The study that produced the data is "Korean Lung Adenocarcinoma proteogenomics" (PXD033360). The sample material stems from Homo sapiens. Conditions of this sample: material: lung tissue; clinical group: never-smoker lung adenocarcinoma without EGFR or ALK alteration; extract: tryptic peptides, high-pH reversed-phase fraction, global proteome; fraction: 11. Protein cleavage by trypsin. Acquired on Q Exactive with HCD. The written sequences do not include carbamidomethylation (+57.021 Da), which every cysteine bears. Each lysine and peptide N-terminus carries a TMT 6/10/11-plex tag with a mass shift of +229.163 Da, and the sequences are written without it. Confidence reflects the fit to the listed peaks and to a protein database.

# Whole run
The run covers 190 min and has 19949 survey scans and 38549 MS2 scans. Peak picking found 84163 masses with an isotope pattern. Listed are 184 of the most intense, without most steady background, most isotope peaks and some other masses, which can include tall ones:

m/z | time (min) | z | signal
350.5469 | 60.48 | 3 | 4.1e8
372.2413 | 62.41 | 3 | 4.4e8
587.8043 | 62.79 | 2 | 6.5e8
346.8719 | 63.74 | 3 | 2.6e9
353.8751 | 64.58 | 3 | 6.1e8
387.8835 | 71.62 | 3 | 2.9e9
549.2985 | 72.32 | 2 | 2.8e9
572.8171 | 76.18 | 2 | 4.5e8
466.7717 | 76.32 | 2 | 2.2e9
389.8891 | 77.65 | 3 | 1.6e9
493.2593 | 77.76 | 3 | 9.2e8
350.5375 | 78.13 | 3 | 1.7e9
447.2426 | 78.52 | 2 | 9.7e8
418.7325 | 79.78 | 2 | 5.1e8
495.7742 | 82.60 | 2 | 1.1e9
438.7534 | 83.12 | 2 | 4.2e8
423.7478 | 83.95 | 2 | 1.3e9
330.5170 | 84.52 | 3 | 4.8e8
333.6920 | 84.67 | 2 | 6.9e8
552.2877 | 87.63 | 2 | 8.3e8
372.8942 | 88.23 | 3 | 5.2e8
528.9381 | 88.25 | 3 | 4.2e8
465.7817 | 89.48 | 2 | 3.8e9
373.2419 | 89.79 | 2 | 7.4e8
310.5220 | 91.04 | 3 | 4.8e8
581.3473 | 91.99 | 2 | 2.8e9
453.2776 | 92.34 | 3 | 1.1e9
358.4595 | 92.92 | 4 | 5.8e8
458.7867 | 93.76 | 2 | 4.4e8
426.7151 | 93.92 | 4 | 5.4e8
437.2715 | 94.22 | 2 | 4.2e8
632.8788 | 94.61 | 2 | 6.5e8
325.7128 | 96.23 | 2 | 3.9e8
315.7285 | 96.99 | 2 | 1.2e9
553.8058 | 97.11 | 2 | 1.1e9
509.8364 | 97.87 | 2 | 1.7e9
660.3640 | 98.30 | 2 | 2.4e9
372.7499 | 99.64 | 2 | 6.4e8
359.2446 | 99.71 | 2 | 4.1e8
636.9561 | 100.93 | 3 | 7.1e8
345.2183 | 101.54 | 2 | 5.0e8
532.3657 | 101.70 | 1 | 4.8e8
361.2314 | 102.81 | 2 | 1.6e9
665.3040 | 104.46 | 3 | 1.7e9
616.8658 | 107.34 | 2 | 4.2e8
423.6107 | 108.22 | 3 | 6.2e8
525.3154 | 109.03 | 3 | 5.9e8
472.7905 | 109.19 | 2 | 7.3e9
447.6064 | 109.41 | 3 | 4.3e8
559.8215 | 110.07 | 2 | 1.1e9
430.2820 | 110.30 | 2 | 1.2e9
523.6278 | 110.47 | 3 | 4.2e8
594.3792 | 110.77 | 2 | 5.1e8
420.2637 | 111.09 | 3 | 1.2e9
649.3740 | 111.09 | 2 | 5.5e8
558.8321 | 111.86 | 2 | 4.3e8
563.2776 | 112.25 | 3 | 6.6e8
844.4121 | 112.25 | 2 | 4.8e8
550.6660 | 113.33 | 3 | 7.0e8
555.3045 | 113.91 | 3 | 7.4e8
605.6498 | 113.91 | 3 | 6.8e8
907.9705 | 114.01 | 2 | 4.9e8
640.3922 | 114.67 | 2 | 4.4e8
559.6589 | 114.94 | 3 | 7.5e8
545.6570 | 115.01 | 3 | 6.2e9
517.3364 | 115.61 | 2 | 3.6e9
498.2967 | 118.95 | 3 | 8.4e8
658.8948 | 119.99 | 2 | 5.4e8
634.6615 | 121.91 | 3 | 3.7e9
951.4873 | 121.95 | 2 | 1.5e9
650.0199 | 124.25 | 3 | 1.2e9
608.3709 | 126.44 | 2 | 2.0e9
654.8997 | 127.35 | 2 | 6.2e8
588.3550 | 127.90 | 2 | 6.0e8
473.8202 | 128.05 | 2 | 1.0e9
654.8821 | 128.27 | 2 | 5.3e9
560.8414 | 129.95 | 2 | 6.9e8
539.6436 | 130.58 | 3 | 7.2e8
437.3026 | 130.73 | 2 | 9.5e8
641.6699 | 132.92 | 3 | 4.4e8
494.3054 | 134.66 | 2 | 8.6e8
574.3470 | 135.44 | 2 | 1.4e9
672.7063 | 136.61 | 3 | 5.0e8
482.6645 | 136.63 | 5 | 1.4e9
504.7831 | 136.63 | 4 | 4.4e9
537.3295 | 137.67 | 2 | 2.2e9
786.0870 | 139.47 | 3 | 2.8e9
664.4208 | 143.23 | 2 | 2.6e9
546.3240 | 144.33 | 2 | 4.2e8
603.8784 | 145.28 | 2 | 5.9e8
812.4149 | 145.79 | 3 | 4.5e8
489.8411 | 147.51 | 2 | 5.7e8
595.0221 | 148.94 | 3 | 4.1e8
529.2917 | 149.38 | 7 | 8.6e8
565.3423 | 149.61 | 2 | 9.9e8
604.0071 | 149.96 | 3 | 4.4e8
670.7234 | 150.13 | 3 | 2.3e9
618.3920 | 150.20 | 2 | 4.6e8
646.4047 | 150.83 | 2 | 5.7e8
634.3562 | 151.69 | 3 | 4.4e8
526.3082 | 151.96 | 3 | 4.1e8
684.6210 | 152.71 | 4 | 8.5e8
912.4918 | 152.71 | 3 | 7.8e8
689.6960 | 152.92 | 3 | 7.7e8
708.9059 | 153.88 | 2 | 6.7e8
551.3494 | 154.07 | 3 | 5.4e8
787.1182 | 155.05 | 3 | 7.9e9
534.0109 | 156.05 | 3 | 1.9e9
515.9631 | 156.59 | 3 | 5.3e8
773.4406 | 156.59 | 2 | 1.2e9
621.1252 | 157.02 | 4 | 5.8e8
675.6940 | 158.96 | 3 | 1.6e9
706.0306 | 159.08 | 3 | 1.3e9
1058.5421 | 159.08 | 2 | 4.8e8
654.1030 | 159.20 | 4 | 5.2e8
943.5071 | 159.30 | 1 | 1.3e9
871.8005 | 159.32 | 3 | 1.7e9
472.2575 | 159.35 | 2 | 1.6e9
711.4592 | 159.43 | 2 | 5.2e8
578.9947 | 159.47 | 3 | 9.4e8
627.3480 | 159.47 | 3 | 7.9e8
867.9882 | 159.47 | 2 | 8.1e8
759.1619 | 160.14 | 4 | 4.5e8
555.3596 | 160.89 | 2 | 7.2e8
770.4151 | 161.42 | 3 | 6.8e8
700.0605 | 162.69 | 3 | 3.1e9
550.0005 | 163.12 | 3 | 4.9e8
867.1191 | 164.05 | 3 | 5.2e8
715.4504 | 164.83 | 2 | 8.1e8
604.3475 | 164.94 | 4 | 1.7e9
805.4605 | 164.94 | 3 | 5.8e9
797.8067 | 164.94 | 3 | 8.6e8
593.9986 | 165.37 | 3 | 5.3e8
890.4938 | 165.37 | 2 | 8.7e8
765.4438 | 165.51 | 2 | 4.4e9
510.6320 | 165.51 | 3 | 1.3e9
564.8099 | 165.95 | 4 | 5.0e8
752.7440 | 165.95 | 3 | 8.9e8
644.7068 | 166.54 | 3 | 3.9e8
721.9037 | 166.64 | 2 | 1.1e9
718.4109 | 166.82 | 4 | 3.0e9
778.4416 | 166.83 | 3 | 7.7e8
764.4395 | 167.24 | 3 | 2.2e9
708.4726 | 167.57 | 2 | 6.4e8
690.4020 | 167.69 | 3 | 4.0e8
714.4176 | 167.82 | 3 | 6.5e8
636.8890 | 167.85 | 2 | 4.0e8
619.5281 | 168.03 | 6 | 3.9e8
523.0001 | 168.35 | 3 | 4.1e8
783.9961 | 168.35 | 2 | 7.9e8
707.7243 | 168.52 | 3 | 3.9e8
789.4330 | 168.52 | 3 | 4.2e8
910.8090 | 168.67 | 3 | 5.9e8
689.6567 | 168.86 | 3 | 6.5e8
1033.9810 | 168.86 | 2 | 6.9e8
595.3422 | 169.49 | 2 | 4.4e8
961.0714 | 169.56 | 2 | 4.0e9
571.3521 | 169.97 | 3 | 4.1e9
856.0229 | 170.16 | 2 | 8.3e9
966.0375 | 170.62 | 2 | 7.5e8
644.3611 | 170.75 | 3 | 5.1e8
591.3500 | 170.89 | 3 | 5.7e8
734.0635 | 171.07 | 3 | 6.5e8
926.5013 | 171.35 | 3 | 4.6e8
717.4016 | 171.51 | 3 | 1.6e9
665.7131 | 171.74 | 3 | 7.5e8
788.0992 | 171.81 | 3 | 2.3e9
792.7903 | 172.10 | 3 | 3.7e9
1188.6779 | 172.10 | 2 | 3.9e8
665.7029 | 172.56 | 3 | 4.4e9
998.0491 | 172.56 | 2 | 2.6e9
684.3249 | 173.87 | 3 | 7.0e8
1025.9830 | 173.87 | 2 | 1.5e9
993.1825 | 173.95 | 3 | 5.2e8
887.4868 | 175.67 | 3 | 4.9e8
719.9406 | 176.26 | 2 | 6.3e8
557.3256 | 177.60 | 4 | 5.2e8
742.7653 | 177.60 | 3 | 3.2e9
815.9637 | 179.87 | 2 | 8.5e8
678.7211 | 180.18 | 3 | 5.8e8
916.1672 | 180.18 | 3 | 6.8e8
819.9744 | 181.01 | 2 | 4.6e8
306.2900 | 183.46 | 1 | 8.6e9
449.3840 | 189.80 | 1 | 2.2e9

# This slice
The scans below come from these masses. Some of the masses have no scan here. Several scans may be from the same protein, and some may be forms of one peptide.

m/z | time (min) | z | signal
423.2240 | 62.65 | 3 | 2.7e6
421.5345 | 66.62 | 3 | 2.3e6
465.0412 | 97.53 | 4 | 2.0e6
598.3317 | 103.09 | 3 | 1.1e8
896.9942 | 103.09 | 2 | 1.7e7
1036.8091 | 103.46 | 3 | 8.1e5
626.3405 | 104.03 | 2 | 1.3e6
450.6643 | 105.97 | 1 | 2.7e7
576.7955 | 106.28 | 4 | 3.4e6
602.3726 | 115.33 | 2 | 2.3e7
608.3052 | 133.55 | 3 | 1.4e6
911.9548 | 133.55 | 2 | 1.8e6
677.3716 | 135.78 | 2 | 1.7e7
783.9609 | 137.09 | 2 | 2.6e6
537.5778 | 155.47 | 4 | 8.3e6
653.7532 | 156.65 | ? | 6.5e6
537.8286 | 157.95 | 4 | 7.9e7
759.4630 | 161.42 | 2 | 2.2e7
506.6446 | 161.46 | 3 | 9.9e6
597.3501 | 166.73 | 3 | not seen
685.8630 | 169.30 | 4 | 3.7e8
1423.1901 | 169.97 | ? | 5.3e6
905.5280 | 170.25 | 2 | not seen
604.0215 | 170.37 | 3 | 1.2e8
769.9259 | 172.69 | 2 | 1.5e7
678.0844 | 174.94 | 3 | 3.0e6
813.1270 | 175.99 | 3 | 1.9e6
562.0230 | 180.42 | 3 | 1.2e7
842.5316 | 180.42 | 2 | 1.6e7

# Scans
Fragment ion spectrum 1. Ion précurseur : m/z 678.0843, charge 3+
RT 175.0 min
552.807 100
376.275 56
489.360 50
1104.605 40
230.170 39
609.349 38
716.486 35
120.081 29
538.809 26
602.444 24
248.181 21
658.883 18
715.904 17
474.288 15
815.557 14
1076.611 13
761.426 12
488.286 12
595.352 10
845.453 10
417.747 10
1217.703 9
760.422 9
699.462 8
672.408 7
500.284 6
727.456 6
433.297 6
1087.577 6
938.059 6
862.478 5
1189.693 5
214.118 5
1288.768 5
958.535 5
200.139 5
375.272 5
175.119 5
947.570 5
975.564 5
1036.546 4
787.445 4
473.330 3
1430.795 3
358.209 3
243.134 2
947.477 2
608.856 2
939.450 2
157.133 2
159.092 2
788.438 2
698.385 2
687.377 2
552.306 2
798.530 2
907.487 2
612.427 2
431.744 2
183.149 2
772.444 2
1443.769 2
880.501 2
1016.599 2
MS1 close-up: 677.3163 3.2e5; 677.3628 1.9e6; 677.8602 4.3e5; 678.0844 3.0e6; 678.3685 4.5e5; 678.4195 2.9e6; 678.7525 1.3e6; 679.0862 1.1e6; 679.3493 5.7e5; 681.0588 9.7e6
Ion assignments:
mz,ion
376.275,y1+ +K
489.360,y2+ +L
602.444,y3+ +L
716.486,y4+ +N
815.557,y5+ +V
358.209,b4++
862.478,b5+ +F
431.744,b5++
975.564,b6+ +L
488.286,b6++
1104.605,b7+ +E
552.807,b7++
609.349,b8++ +I
658.883,b9++ +V
1430.795,b10+ +N
715.904,b10++
772.444,b11++ +L
699.462,y4-NH3+
798.530,y5-NH3+
500.284,b2-NH3+
698.385,b4-NH3+
845.453,b5-NH3+
958.535,b6-NH3+
1087.577,b7-NH3+
947.570,a6+
1076.611,a7+
672.408,p-NH3+++
214.118,internal VN
243.134,internal LE
120.081,immonium F
230.170,whole tag
Potential peptides:
* MRPTFLEIVNLLK (99%)

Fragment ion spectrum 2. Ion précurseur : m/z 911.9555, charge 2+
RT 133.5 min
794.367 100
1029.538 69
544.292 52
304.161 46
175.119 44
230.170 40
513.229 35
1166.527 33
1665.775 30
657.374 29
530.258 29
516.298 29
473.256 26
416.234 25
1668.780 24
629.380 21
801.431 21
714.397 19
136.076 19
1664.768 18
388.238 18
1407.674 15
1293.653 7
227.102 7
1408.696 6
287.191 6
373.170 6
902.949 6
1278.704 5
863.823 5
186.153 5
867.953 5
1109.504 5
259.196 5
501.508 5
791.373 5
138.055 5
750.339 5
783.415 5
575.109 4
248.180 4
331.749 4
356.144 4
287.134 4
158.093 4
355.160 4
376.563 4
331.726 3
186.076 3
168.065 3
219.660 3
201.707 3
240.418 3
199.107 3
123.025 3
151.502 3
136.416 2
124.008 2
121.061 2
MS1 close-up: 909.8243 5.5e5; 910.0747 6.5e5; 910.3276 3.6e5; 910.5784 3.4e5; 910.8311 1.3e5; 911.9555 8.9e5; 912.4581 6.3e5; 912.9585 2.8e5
Ion assignments:
mz,ion
175.119,y1+ +R
304.161,y2+ +E
530.258,y4+ +PE
794.367,y6+ +YT
1109.504,y9+ +SLD
1166.527,y10+ +G
1407.674,y13+ +GAI
287.191,b1+ +G
416.234,b2+ +E
473.256,b3+ +G
544.292,b4+ +A
657.374,b5+ +I
714.397,b6+ +G
801.431,b7+ +S
1029.538,b9+ +LD
1293.653,b11+ +YT
158.093,y1-NH3+
287.134,y2-NH3+
513.229,y4-NH3+
783.415,b7-H2O+
259.196,a1+
388.238,a2+
516.298,a4+
629.380,a5+
902.949,p-H2O++
199.107,internal TP
227.102,internal PE
356.144,internal PEE
373.170,internal GSLD
136.076,immonium Y
230.170,whole tag
Potential peptides:
* GEGAIGSLDYTPEER (99%)

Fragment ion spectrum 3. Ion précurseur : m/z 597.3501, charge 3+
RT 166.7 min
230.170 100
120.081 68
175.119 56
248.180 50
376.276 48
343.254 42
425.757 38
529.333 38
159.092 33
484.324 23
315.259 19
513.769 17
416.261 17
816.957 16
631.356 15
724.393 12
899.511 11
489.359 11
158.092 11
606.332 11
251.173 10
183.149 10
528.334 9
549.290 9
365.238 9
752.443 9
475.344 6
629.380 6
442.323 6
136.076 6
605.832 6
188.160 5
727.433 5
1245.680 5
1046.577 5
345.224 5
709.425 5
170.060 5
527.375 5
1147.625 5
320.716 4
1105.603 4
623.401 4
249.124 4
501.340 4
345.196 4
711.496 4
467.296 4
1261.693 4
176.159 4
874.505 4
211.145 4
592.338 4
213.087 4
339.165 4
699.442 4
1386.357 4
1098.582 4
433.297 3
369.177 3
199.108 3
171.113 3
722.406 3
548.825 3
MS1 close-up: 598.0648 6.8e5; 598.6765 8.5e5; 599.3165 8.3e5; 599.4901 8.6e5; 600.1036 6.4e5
Ion assignments:
mz,ion
175.119,y1+ +R
484.324,y4+ +PLV
320.716,y5++ +R
1261.693,y10+
631.356,y10++
724.393,y11++ +W
343.254,b1+ +L
529.333,b2+ +W
727.433,b4+ +PT
874.505,b5+ +F
158.092,y1-NH3+
467.296,y4-NH3+
623.401,y5-NH3+
752.443,y6-NH3+
899.511,y7-NH3+
1046.577,y8-NH3+
1147.625,y9-NH3+
709.425,b4-H2O+
315.259,a1+
501.340,a2+
699.442,a4+
171.113,internal PT-CO
183.149,internal PL-CO
199.108,internal PT
211.145,internal PL
249.124,internal TF
120.081,immonium F
159.092,immonium W
230.170,whole tag
Potential peptides:
* LWPTFFERPLVR (99%)

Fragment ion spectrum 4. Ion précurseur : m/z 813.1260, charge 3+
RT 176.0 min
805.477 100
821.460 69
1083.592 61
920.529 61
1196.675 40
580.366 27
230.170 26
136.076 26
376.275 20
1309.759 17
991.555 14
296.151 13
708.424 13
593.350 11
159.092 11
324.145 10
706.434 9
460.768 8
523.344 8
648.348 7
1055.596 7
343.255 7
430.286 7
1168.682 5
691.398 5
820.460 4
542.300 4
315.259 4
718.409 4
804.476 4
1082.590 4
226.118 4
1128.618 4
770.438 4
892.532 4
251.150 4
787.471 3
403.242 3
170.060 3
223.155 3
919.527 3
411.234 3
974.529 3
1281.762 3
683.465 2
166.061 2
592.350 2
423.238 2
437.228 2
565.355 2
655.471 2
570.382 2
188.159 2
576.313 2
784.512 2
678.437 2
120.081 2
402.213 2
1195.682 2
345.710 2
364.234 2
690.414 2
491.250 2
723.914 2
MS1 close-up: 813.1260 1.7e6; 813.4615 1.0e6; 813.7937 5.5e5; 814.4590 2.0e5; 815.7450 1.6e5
Ion assignments:
mz,ion
376.275,y1+ +K
523.344,y2+ +F
580.366,y3+ +G
708.424,y4+ +Q
805.477,y5+ +P
403.242,y5++
991.555,y6+ +W
1128.618,y7+ +H
343.255,b1+ +L
430.286,b2+ +S
593.350,b3+ +Y
706.434,b4+ +L
821.460,b5+ +D
920.529,b6+ +V
1083.592,b7+ +Y
1196.675,b8+ +L
1309.759,b9+ +I
723.914,b10++ +H
690.414,y4-H2O+
691.398,y4-NH3+
974.529,y6-NH3+
315.259,a1+
565.355,a3+
678.437,a4+
892.532,a6+
1055.596,a7+
1168.682,a8+
1281.762,a9+
223.155,internal IH-CO
226.118,internal PQ
251.150,internal IH
296.151,internal HW-CO
324.145,internal HW
364.234,internal LIH
437.228,internal IHW
491.250,internal YLDV
120.081,immonium F
136.076,immonium Y
159.092,immonium W
230.170,whole tag
Potential peptides:
* LSYLDVYLIHWPQGFK (99%)

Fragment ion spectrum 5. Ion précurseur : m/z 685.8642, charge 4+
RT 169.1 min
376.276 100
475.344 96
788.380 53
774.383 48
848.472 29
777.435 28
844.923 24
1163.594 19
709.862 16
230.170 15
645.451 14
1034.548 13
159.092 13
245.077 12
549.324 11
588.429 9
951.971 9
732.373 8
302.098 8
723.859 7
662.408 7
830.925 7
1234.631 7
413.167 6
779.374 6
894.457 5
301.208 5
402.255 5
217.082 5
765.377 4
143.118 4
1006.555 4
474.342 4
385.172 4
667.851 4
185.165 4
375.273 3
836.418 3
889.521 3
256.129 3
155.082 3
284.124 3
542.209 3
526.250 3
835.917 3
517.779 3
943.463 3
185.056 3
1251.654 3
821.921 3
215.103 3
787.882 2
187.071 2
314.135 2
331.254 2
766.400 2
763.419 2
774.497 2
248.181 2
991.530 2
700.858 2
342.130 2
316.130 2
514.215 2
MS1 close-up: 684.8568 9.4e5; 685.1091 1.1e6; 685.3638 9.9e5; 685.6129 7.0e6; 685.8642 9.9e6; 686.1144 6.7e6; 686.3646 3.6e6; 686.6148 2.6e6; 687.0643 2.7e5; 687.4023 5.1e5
Ion assignments:
mz,ion
376.276,y1+ +K
475.344,y2+ +V
588.429,y3+ +L
645.451,y4+ +G
774.497,y5+ +E
889.521,y6+ +D
301.208,b1+ +A
402.255,b2+ +T
549.324,b3+ +F
662.408,b4+ +L
777.435,b5+ +D
848.472,b6+ +A
1034.548,b7+ +W
1163.594,b8+ +E
1234.631,b9+ +A
1006.555,a7+
187.071,internal DA
215.103,internal VD
217.082,internal DE-CO
245.077,internal DE
302.098,internal DEG
316.130,internal WE
159.092,immonium W
230.170,whole tag
Potential peptides:
* ATFLDAWEAM(ox)EELVDEGLVK (90%)

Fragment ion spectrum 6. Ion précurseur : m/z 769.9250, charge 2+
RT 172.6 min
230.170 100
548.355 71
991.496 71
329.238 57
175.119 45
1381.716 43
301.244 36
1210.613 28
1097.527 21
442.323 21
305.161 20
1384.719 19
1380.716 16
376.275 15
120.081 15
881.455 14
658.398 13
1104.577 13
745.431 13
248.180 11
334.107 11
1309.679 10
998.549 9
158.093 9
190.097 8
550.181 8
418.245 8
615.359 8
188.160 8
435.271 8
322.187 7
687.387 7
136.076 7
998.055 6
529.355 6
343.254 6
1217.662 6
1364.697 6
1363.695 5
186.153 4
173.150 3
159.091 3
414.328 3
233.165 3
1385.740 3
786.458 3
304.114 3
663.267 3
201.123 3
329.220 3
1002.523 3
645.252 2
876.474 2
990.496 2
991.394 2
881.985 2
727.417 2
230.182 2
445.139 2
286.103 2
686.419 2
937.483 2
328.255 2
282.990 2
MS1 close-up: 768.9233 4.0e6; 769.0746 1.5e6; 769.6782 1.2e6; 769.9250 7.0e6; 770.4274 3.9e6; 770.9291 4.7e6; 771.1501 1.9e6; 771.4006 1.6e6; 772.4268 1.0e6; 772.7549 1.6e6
Ion assignments:
mz,ion
175.119,y1+ +R
322.187,y2+ +F
435.271,y3+ +L
548.355,y4+ +I
881.455,y7+ +SMD
1097.527,y9+ +SE
1210.613,y10+ +I
329.238,b1+ +V
442.323,b2+ +I
529.355,b3+ +S
658.398,b4+ +E
745.431,b5+ +S
876.474,b6+ +M
991.496,b7+ +D
1104.577,b8+ +I
1217.662,b9+ +L
158.093,y1-NH3+
305.161,y2-NH3+
418.245,y3-NH3+
727.417,b5-H2O+
301.244,a1+
414.328,a2+
201.123,internal IS
286.103,internal SES-H2O
304.114,internal SES
334.107,internal SMD
120.081,immonium F
230.170,whole tag
Potential peptides:
* VISESMDILFR (99%)

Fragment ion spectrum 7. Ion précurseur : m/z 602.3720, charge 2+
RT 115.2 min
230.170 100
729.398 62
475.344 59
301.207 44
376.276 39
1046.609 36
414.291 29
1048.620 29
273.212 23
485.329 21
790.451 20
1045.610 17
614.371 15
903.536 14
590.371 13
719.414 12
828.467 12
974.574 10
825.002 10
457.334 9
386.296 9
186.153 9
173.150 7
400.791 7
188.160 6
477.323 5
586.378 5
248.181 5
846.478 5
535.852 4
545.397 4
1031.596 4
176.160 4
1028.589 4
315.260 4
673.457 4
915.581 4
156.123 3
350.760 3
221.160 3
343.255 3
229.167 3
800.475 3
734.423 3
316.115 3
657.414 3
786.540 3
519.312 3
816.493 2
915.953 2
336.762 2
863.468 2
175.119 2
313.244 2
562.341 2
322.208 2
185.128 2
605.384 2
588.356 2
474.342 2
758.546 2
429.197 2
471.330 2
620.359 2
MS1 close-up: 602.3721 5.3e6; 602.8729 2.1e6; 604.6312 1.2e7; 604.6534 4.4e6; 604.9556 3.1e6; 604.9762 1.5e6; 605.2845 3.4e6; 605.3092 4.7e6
Ion assignments:
mz,ion
376.276,y1+ +K
475.344,y2+ +V
590.371,y3+ +D
719.414,y4+ +E
790.451,y5+ +A
903.536,y6+ +L
301.207,b1+ +A
414.291,b2+ +L
485.329,b3+ +A
614.371,b4+ +E
729.398,b5+ +D
828.467,b6+ +V
273.212,a1+
386.296,a2+
457.334,a3+
586.378,a4+
800.475,a6+
185.128,internal LA
316.115,internal AED
429.197,internal LAED
230.170,whole tag
Potential peptides:
* ALAEDVK (99%)

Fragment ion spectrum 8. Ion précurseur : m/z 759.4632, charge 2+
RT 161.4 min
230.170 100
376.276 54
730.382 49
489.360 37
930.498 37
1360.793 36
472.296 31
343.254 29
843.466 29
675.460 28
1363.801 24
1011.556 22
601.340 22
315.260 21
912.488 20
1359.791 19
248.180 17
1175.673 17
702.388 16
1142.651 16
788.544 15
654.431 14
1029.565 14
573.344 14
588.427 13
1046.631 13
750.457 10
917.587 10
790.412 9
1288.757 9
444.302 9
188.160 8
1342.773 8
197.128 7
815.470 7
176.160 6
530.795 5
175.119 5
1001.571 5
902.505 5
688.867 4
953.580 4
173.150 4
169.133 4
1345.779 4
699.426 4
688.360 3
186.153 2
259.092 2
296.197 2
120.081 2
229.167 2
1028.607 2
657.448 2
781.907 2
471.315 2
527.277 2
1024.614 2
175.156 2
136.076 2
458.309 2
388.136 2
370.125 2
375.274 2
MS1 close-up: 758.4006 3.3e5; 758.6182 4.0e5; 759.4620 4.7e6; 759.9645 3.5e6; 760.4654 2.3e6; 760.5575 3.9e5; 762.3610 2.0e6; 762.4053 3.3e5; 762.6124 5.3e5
Ion assignments:
mz,ion
376.276,y1+ +K
489.360,y2+ +L
588.427,y3+ +V
675.460,y4+ +S
788.544,y5+ +L
917.587,y6+ +E
1046.631,y7+ +E
1175.673,y8+ +E
343.254,b1+ +L
472.296,b2+ +E
601.340,b3+ +E
730.382,b4+ +E
843.466,b5+ +L
930.498,b6+ +S
1029.565,b7+ +V
1142.651,b8+ +L
657.448,y4-H2O+
912.488,b6-H2O+
1011.556,b7-H2O+
315.260,a1+
444.302,a2+
573.344,a3+
702.388,a4+
815.470,a5+
902.505,a6+
1001.571,a7+
750.457,p-H2O++
259.092,internal EE
370.125,internal EEE-H2O
388.136,internal EEE
230.170,whole tag
Potential peptides:
* LEEELSVLK (99%)

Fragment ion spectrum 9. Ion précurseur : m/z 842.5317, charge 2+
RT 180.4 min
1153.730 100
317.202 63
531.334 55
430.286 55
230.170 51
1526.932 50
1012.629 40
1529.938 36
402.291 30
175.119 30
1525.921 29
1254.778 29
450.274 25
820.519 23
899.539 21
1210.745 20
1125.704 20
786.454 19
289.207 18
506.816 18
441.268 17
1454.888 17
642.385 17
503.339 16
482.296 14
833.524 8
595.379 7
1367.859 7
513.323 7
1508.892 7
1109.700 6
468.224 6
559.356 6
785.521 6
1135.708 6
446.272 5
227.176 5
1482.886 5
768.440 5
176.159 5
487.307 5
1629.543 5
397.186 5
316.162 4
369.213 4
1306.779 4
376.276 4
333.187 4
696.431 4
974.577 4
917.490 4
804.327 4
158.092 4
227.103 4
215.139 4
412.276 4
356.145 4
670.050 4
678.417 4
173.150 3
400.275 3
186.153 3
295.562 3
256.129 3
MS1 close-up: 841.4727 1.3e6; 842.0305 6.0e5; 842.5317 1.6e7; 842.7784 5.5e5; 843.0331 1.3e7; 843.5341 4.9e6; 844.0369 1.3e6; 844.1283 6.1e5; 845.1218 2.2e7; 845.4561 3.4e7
Ion assignments:
mz,ion
175.119,y1+ +R
333.187,y3+ +TG
446.272,y4+ +L
559.356,y5+ +I
785.521,y7+ +LI
1153.730,y11+
1254.778,y12+ +T
1367.859,y13+ +I
317.202,b1+ +S
430.286,b2+ +I
531.334,b3+ +T
786.454,b6+ +PGT
899.539,b7+ +I
1012.629,b8+ +L
1125.704,b9+ +I
158.092,y1-NH3+
316.162,y3-NH3+
412.276,b2-H2O+
513.323,b3-H2O+
768.440,b6-H2O+
289.207,a1+
402.291,a2+
503.339,a3+
833.524,p-H2O++
215.139,internal IT
227.176,internal IL
256.129,internal TPG
369.213,internal ITPG
482.296,internal PGTIL
595.379,internal PGTILI
230.170,whole tag
Potential peptides:
* SITPGTILIILTGR (99%)

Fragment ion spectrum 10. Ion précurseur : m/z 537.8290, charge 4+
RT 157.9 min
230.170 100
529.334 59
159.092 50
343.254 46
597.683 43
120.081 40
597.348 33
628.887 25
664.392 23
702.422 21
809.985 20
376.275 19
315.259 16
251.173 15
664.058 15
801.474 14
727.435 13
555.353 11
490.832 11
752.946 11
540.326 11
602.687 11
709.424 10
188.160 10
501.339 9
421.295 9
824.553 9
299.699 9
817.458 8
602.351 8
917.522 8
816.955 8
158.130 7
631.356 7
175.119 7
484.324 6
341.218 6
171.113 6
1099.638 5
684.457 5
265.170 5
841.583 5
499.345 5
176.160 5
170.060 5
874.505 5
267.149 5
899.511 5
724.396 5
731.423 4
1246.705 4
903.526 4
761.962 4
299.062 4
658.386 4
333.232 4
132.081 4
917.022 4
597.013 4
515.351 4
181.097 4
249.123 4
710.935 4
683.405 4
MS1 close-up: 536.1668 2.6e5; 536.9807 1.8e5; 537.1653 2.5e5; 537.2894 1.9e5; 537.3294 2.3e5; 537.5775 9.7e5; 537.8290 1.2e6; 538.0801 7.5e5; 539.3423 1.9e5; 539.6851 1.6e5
Ion assignments:
mz,ion
376.275,y1+ +K
841.583,y5+
421.295,y5++
499.345,y6++ +R
333.232,y6+++
710.935,y9++ +FFE
809.985,y11++ +PT
540.326,y11+++
602.351,y12+++ +W
343.254,b1+ +L
529.334,b2+ +W
727.435,b4+ +PT
874.505,b5+ +F
515.351,y2-NH3+
824.553,y5-NH3+
490.832,y6-NH3++
555.353,y7-NH3++
628.887,y8-NH3++
702.422,y9-NH3++
752.946,y10-NH3++
801.474,y11-NH3++
709.424,b4-H2O+
315.259,a1+
501.339,a2+
249.123,internal TF
120.081,immonium F
159.092,immonium W
230.170,whole tag
602.687,y12+++ iso1
Potential peptides:
* LWPTFFERPLVRK at M+1 (99%)

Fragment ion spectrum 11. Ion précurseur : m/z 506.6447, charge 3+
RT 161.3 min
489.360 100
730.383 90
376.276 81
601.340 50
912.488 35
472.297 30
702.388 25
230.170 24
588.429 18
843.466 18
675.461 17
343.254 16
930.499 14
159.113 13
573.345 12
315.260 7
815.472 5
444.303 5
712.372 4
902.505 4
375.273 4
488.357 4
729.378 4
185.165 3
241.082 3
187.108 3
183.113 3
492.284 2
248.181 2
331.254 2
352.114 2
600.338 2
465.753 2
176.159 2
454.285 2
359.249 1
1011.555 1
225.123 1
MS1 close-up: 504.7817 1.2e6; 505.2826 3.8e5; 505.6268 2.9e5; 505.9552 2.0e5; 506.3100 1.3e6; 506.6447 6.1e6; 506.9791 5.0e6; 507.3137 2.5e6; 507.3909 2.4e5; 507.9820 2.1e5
The same neutral mass as scan 8, in a different charge state and at about the same time. The peaks in common include scan 8's b3+, b4+, b5+, b6+, y1+, y2+, y3+ and y4+.
Ion assignments:
mz,ion
376.276,y1+ +K
489.360,y2+ +L
588.429,y3+ +V
675.461,y4+ +S
343.254,b1+ +L
472.297,b2+ +E
601.340,b3+ +E
730.383,b4+ +E
843.466,b5+ +L
930.499,b6+ +S
359.249,y1-NH3+
454.285,b2-H2O+
712.372,b4-H2O+
912.488,b6-H2O+
1011.555,b7-H2O+
315.260,a1+
444.303,a2+
573.345,a3+
702.388,a4+
815.472,a5+
902.505,a6+
159.113,internal SV-CO
187.108,internal SV
230.170,whole tag
Potential peptides:
* LEEELSVLK (99%)

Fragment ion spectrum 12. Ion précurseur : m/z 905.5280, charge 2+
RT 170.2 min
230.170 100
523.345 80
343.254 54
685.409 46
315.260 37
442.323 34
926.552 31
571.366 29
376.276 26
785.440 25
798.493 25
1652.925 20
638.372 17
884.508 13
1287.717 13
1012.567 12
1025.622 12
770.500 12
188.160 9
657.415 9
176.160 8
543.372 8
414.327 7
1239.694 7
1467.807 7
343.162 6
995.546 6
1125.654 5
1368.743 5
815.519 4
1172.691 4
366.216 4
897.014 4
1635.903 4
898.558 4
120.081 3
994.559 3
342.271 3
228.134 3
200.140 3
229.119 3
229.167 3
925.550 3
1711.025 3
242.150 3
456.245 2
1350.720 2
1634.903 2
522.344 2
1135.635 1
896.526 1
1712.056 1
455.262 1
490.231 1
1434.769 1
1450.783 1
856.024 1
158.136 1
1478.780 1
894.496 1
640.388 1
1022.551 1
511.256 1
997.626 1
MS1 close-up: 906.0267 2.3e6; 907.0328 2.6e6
Ion assignments:
mz,ion
376.276,y1+ +K
523.345,y2+ +F
638.372,y3+ +D
785.440,y4+ +F
884.508,y5+ +V
1012.567,y6+ +Q
1125.654,y7+ +I
1239.694,y8+ +N
1368.743,y9+ +E
1467.807,y10+ +V
343.254,b1+ +I
442.323,b2+ +V
571.366,b3+ +E
685.409,b4+ +N
798.493,b5+ +I
926.552,b6+ +Q
1025.622,b7+ +V
1172.691,b8+ +F
1287.717,b9+ +D
994.559,y6-H2O+
995.546,y6-NH3+
1350.720,y9-H2O+
1450.783,y10-NH3+
315.260,a1+
414.327,a2+
543.372,a3+
657.415,a4+
770.500,a5+
898.558,a6+
997.626,a7+
896.526,p-H2O++
897.014,p-NH3++
200.140,internal NI-CO
228.134,internal NI
229.119,internal VE
242.150,internal IQ
343.162,internal VEN
455.262,internal NIQV
456.245,internal VENI
490.231,internal QVFD
120.081,immonium F
230.170,whole tag
Potential peptides:
* IVENIQVFDFK (99%)

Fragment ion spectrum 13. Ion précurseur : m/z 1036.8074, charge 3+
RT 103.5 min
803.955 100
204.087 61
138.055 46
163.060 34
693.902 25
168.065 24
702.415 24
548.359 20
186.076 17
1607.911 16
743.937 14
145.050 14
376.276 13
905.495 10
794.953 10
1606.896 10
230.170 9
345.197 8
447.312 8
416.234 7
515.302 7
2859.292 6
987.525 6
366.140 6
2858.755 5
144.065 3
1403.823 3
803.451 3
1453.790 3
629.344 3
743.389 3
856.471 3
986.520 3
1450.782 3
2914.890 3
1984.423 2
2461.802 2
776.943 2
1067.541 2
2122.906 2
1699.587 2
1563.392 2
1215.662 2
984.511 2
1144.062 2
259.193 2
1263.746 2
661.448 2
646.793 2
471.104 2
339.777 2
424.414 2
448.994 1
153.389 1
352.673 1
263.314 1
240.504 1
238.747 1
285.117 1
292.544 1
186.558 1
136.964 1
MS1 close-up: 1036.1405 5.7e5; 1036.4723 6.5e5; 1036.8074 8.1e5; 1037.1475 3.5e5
Ion assignments:
mz,ion
376.276,y1+ +K
447.312,y2+ +A
548.359,y3+ +T
661.448,y4+ +I
345.197,b1+ +D
416.234,b2+ +A
515.302,b3+ +V
629.344,b4+ +N
743.389,b5+ +N
856.471,b6+ +I
138.055,HexNAc fragment oxonium
144.065,HexNAc fragment oxonium
168.065,HexNAc-2H2O oxonium
186.076,HexNAc-H2O oxonium
204.087,HexNAc oxonium
366.140,HexHexNAc oxonium
702.415,Y0++
803.955,Y1++
905.495,Y2++
986.520,Y3++
1067.541,Y4++
1403.823,Y0+
1606.896,Y1+
230.170,whole tag
1607.911,Y1+ iso1
Potential peptides:
* DAVNN(HexNAc2Hex8)ITAK at M+2 (90%)

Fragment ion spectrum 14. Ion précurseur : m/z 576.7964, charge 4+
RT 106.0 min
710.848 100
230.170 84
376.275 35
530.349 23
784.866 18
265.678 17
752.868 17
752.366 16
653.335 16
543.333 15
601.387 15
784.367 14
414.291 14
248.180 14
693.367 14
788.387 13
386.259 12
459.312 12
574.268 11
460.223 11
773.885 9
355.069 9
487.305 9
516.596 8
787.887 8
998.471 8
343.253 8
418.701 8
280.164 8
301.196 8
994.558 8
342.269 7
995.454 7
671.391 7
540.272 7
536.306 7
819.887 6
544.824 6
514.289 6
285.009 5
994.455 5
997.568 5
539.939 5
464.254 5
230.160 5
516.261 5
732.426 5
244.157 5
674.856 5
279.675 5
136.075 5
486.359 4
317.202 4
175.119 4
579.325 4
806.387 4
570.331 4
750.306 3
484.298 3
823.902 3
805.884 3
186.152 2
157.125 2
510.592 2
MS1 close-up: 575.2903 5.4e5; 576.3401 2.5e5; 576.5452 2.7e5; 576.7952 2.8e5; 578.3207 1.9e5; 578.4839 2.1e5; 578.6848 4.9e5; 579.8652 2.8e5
Ion assignments:
mz,ion
376.275,y1+ +K
343.253,b1+ +L
414.291,b2+ +A
543.333,b3+ +E
671.391,b4+ +Q
514.289,b7++ +AER
653.335,b9++ +YD
710.848,b10++ +D
784.367,b11++ +M(ox)
819.887,b12++ +A
136.075,immonium Y
230.170,whole tag
784.866,b11++ iso1
Potential peptides:
* LAEQAERYDDM(ox)ASAMK at M+1 (85%)

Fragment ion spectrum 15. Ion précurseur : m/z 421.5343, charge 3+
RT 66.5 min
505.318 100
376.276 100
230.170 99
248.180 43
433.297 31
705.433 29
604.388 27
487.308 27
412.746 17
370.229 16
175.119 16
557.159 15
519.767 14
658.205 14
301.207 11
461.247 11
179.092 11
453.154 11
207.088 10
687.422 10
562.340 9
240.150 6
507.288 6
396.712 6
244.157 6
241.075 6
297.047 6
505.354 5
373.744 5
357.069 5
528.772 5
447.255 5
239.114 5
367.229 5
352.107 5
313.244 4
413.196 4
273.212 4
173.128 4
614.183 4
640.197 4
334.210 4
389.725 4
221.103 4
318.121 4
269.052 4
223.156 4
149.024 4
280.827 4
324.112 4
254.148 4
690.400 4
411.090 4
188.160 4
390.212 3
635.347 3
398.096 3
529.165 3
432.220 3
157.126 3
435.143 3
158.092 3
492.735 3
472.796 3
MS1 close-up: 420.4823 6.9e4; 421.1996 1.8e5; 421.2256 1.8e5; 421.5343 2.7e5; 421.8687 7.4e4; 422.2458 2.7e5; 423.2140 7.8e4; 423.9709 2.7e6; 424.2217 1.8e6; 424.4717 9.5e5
Ion assignments: no assignments
Potential peptides: unassigned

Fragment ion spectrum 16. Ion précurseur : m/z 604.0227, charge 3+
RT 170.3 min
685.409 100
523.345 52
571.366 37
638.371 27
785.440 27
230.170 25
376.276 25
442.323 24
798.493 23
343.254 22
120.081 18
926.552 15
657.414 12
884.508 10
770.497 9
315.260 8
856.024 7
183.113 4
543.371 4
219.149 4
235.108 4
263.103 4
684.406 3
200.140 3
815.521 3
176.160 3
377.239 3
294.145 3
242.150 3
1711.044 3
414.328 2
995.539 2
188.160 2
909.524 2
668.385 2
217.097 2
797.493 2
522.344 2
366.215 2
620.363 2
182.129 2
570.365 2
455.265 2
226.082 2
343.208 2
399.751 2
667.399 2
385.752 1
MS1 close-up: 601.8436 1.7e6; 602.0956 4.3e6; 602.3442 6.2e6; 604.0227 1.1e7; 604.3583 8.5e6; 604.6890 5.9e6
Same neutral mass as scan 12, in a different charge state and at about the same time. The peaks in common include scan 12's b4+, b5+, b6+, y1+, y2+, y3+, y4+ and y5+.
Ion assignments:
mz,ion
376.276,y1+ +K
523.345,y2+ +F
638.371,y3+ +D
785.440,y4+ +F
884.508,y5+ +V
343.254,b1+ +I
442.323,b2+ +V
571.366,b3+ +E
685.409,b4+ +N
798.493,b5+ +I
926.552,b6+ +Q
620.363,y3-H2O+
995.539,y6-NH3+
667.399,b4-H2O+
668.385,b4-NH3+
909.524,b6-NH3+
315.260,a1+
414.328,a2+
543.371,a3+
657.414,a4+
770.497,a5+
235.108,internal FD-CO
242.150,internal IQ
263.103,internal FD
455.265,internal NIQV
120.081,immonium F
230.170,whole tag
Potential peptides:
* IVENIQVFDFK (99%)

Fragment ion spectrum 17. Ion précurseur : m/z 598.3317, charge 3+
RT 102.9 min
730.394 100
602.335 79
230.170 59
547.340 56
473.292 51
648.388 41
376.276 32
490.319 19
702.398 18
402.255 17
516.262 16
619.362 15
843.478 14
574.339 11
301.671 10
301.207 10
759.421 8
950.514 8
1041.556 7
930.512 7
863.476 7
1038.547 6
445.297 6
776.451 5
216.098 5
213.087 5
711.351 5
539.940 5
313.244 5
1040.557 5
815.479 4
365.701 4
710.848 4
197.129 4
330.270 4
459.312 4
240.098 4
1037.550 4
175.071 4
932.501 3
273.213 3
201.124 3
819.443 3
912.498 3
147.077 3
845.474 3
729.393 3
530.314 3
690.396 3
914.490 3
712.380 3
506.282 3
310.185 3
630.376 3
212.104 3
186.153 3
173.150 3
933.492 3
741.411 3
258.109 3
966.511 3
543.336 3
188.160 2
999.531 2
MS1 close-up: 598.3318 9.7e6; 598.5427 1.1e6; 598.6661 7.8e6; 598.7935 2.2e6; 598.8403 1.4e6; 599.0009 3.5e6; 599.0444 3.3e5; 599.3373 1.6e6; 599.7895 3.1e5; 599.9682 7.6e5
Ion assignments:
mz,ion
376.276,y1+ +K
490.319,y2+ +N
547.340,y3+ +G
648.388,y4+ +T
776.451,y5+ +Q
863.476,y6+ +S
950.514,y7+ +S
301.207,b1+ +A
402.255,b2+ +T
473.292,b3+ +A
602.335,b4+ +E
730.394,b5+ +Q
843.478,b6+ +I
930.512,b7+ +S
530.314,y3-NH3+
630.376,y4-H2O+
759.421,y5-NH3+
845.474,y6-H2O+
932.501,y7-H2O+
933.492,y7-NH3+
712.380,b5-H2O+
912.498,b7-H2O+
999.531,b8-H2O+
273.213,a1+
445.297,a3+
574.339,a4+
702.398,a5+
815.479,a6+
147.077,internal SS-CO
175.071,internal SS
201.124,internal IS
216.098,internal SQ
240.098,internal EQ-H2O
258.109,internal EQ
230.170,whole tag
Potential peptides:
* ATAEQISSQTGNK (99%)

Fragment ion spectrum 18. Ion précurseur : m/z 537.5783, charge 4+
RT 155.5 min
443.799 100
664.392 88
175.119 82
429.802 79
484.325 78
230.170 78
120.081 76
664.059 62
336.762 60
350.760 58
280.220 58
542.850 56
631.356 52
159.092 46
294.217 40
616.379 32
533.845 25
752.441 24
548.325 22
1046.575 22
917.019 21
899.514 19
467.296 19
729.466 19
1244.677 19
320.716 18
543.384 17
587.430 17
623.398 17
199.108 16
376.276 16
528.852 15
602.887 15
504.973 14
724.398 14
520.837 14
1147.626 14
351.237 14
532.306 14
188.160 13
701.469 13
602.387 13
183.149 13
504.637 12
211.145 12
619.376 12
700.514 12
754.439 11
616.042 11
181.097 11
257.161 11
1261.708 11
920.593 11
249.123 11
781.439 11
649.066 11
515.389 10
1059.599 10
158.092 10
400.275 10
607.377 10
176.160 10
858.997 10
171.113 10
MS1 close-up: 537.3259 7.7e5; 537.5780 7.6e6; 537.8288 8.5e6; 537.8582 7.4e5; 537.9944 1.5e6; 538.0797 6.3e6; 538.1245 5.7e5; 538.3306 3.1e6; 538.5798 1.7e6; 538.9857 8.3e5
Against scan 3, the neutral mass is about 357.26 Da heavier. Recurring here: scan 3's y1+, y4+, y5++, y10+, y10++ and y11++. Shifted by that mass: that scan's b1+ to 700.514 (b2+ here).
Ion assignments:
mz,ion
175.119,y1+ +R
484.325,y4+ +PLV
320.716,y5++ +R
257.161,y6+++ +E
532.306,y8++ +FF
1261.708,y10+ +PT
631.356,y10++
724.398,y11++ +W
587.430,b1+ +K
294.217,b1++
700.514,b2+ +L
350.760,b2++
443.799,b3++ +W
542.850,b5++ +PT
616.379,b6++ +F
754.439,b8++ +FE
158.092,y1-NH3+
467.296,y4-NH3+
623.398,y5-NH3+
752.441,y6-NH3+
899.514,y7-NH3+
1046.575,y8-NH3+
1147.626,y9-NH3+
1244.677,y10-NH3+
533.845,b5-H2O++
607.377,b6-H2O++
171.113,internal PT-CO
181.097,internal PT-H2O
183.149,internal PL-CO
199.108,internal PT
211.145,internal PL
249.123,internal TF
120.081,immonium F
159.092,immonium W
230.170,whole tag
Potential peptides:
* KLWPTFFERPLVR (99%)

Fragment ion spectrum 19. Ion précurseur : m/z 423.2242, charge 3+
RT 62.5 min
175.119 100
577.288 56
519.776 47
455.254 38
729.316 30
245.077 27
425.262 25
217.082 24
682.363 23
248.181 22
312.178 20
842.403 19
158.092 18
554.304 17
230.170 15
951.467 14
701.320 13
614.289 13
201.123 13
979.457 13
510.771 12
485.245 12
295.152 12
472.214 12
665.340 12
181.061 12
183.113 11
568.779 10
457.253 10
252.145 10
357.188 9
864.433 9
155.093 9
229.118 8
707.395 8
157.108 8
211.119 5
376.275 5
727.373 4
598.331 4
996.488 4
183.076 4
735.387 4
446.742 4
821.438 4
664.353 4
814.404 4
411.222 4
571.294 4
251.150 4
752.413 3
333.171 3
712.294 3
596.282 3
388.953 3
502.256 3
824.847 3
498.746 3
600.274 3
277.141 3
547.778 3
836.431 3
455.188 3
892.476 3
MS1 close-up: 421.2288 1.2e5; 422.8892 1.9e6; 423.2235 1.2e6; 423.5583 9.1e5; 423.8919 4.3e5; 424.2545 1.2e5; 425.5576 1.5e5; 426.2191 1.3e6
Ion assignments: no assignments
Potential peptides: unassigned

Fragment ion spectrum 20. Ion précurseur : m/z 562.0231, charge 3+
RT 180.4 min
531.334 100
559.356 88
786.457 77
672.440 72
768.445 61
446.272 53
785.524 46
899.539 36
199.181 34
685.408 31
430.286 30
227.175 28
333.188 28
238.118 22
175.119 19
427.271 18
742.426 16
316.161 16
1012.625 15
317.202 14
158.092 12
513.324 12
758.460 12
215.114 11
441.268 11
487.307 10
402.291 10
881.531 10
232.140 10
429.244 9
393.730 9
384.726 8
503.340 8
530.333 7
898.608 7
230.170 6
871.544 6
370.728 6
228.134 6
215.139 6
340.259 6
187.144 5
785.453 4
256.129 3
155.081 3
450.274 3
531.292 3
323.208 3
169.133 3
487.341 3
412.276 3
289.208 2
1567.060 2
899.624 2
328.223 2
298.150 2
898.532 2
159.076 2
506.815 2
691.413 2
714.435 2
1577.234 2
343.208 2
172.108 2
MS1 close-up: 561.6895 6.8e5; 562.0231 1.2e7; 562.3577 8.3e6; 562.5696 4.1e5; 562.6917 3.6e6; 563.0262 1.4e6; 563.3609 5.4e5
Same neutral mass as scan 9, at another charge and at about the same time. The peaks in common include that scan's b6+, b7+, b8+, y1+, y3+, y4+, y5+ and y7+.
Ion assignments:
mz,ion
175.119,y1+ +R
232.140,y2+ +G
333.188,y3+ +T
446.272,y4+ +L
559.356,y5+ +I
672.440,y6+ +I
785.524,y7+ +L
898.608,y8+ +I
317.202,b1+ +S
430.286,b2+ +I
531.334,b3+ +T
685.408,b5+ +PG
786.457,b6+ +T
899.539,b7+ +I
1012.625,b8+ +L
158.092,y1-NH3+
215.114,y2-NH3+
316.161,y3-NH3+
429.244,y4-NH3+
412.276,b2-H2O+
513.324,b3-H2O+
768.445,b6-H2O+
881.531,b7-H2O+
289.208,a1+
402.291,a2+
503.340,a3+
758.460,a6+
871.544,a7+
155.081,internal PG
159.076,internal GT
187.144,internal IT-CO
199.181,internal IL-CO
215.139,internal IT
227.175,internal IL
238.118,internal TPG-H2O
256.129,internal TPG
328.223,internal TIL
340.259,internal ILI
230.170,whole tag
Potential peptides:
* SITPGTILIILTGR (99%)

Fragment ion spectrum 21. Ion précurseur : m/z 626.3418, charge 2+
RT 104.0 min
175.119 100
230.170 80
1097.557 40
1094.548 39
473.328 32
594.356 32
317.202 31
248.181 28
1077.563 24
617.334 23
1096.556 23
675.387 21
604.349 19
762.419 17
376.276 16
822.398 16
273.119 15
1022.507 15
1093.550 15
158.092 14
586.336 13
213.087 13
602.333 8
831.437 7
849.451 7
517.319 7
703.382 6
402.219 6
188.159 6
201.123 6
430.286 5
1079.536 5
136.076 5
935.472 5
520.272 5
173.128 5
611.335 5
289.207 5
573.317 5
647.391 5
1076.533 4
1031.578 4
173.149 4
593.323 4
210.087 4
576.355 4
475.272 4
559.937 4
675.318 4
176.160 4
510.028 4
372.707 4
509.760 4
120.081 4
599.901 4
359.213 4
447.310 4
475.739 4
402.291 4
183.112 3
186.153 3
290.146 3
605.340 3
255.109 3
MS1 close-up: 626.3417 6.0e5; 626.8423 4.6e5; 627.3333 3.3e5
Ion assignments:
mz,ion
175.119,y1+ +R
290.146,y2+ +D
822.398,y8+
935.472,y9+ +L
317.202,b1+ +S
430.286,b2+ +L
517.319,b3+ +S
604.349,b4+ +S
675.387,b5+ +A
762.419,b6+ +S
849.451,b7+ +S
1077.563,b9+ +LD
158.092,y1-NH3+
273.119,y2-NH3+
586.336,b4-H2O+
831.437,b7-H2O+
289.207,a1+
402.291,a2+
576.355,a4+
647.391,a5+
617.334,p-H2O++
173.128,internal LS-CO
183.112,internal LS-H2O
201.123,internal LS
230.170,whole tag
Potential peptides:
* SLSSASSLDR (99%)

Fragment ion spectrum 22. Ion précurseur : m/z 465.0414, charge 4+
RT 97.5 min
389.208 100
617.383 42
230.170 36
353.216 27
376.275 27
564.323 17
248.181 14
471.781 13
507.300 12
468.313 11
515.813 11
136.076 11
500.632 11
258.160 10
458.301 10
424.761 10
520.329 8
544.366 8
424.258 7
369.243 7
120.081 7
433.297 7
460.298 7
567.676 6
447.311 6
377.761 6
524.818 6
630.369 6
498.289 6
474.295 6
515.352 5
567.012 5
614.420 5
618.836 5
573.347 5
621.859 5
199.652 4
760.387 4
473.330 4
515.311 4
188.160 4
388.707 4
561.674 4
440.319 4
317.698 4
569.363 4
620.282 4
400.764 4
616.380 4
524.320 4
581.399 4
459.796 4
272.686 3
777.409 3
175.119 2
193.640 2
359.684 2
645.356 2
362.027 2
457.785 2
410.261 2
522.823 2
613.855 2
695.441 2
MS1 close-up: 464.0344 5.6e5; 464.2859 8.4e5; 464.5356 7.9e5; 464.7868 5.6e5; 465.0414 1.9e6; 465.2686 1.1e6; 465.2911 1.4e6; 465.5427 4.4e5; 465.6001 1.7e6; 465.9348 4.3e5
Ion assignments:
mz,ion
376.275,y1+ +K
458.301,y6++
522.823,y7++ +E
573.347,y8++ +T
630.369,y9++ +N
193.640,b1++ +R
471.781,b6++
507.300,b7++ +A
564.323,b8++ +N
613.855,b9++ +V
515.352,y2-NH3+
614.420,y3-NH3+
621.859,y9-NH3++
468.313,b2-NH3+
581.399,b3-NH3+
695.441,b4-NH3+
230.170,whole tag
Potential peptides:
* RVLNTEANVVRK (99%)

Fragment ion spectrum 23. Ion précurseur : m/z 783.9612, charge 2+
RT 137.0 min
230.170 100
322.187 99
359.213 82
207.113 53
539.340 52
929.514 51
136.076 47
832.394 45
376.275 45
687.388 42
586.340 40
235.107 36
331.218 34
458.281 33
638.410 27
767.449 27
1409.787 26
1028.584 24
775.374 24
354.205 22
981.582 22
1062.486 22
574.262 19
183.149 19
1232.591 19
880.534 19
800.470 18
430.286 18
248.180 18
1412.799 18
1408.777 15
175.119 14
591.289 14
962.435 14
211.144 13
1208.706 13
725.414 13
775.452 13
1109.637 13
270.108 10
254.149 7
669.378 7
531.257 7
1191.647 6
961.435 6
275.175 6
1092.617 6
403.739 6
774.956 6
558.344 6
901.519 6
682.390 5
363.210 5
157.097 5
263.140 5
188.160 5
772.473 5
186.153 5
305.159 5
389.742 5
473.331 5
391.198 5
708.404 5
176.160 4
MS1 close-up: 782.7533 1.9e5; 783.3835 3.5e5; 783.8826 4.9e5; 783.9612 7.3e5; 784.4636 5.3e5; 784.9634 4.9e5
Ion assignments:
mz,ion
376.275,y1+ +K
539.340,y2+ +Y
638.410,y3+ +V
767.449,y4+ +E
880.534,y5+ +I
981.582,y6+ +T
1109.637,y7+ +Q
1208.706,y8+ +V
359.213,b1+ +E
458.281,b2+ +V
586.340,b3+ +Q
687.388,b4+ +T
800.470,b5+ +I
929.514,b6+ +E
1028.584,b7+ +V
1191.647,b8+ +Y
1092.617,y7-NH3+
669.378,b4-H2O+
331.218,a1+
430.286,a2+
558.344,a3+
772.473,a5+
901.519,a6+
774.956,p-H2O++
775.452,p-NH3++
263.140,internal VY
136.076,immonium Y
230.170,whole tag
Potential peptides:
* EVQTIEVYK (99%)

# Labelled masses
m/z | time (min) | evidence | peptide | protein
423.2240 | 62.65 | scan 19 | not assigned | -
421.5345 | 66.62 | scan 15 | not assigned | -
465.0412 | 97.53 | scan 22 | RVLNTEANVVRK | QSOX1
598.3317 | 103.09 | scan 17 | ATAEQISSQTGNK | DECR1
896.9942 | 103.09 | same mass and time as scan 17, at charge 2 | ATAEQISSQTGNK | DECR1
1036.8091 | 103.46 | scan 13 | DAVNN(HexNAc2Hex8)ITAK at M+2 | CACNA2D1
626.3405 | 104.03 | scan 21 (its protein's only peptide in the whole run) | SLSSASSLDR | RREB1 (rests on one peptide)
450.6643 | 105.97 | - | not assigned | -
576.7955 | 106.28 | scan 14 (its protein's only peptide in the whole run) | LAEQAERYDDM(ox)ASAMK at M+1 | YWHAH (rests on one peptide)
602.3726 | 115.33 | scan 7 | ALAEDVK | QSOX1
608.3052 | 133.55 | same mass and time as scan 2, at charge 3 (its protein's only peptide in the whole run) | GEGAIGSLDYTPEER | UBE2J1 (rests on one peptide)
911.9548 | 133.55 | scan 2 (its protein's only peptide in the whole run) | GEGAIGSLDYTPEER | UBE2J1 (rests on one peptide)
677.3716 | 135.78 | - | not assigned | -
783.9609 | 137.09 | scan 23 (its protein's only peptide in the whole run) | EVQTIEVYK | THOC6 (rests on one peptide)
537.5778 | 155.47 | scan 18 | KLWPTFFERPLVR | AKR1B10
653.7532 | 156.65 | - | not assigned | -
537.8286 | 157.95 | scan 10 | LWPTFFERPLVRK at M+1 | AKR1B10
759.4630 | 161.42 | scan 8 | LEEELSVLK | GOLGA4
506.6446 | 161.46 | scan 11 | LEEELSVLK | GOLGA4
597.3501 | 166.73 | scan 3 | LWPTFFERPLVR | AKR1B10
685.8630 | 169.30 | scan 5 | ATFLDAWEAM(ox)EELVDEGLVK | AKR1B10
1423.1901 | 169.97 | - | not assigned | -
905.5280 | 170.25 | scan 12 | IVENIQVFDFK | AKR1B10 (or a close relative)
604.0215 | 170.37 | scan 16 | IVENIQVFDFK | AKR1B10 (or a close relative)
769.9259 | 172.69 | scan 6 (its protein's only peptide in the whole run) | VISESMDILFR | UFSP2 (rests on one peptide)
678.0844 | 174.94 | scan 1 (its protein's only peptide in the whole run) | MRPTFLEIVNLLK | INSR (rests on one peptide)
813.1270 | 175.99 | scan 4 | LSYLDVYLIHWPQGFK | AKR1B10 (or a close relative)
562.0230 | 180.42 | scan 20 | SITPGTILIILTGR | RPL6
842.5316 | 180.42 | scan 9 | SITPGTILIILTGR | RPL6

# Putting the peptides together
- Scans 3, 4, 5, 10, 12, 16 and 18: 6 peptides of Aldo-keto reductase family 1 member B10 (AKR1B10, O60218). These scans cover residues 78-91, 102-117, 136-155 and 270-280 of its 316 residues. 2 of the peptides could also come from a close relative.
- Scans 7 and 22: 2 peptides of Sulfhydryl oxidase 1 (QSOX1, O00391). These scans cover residues 82-88 and 217-228 of its 747 residues.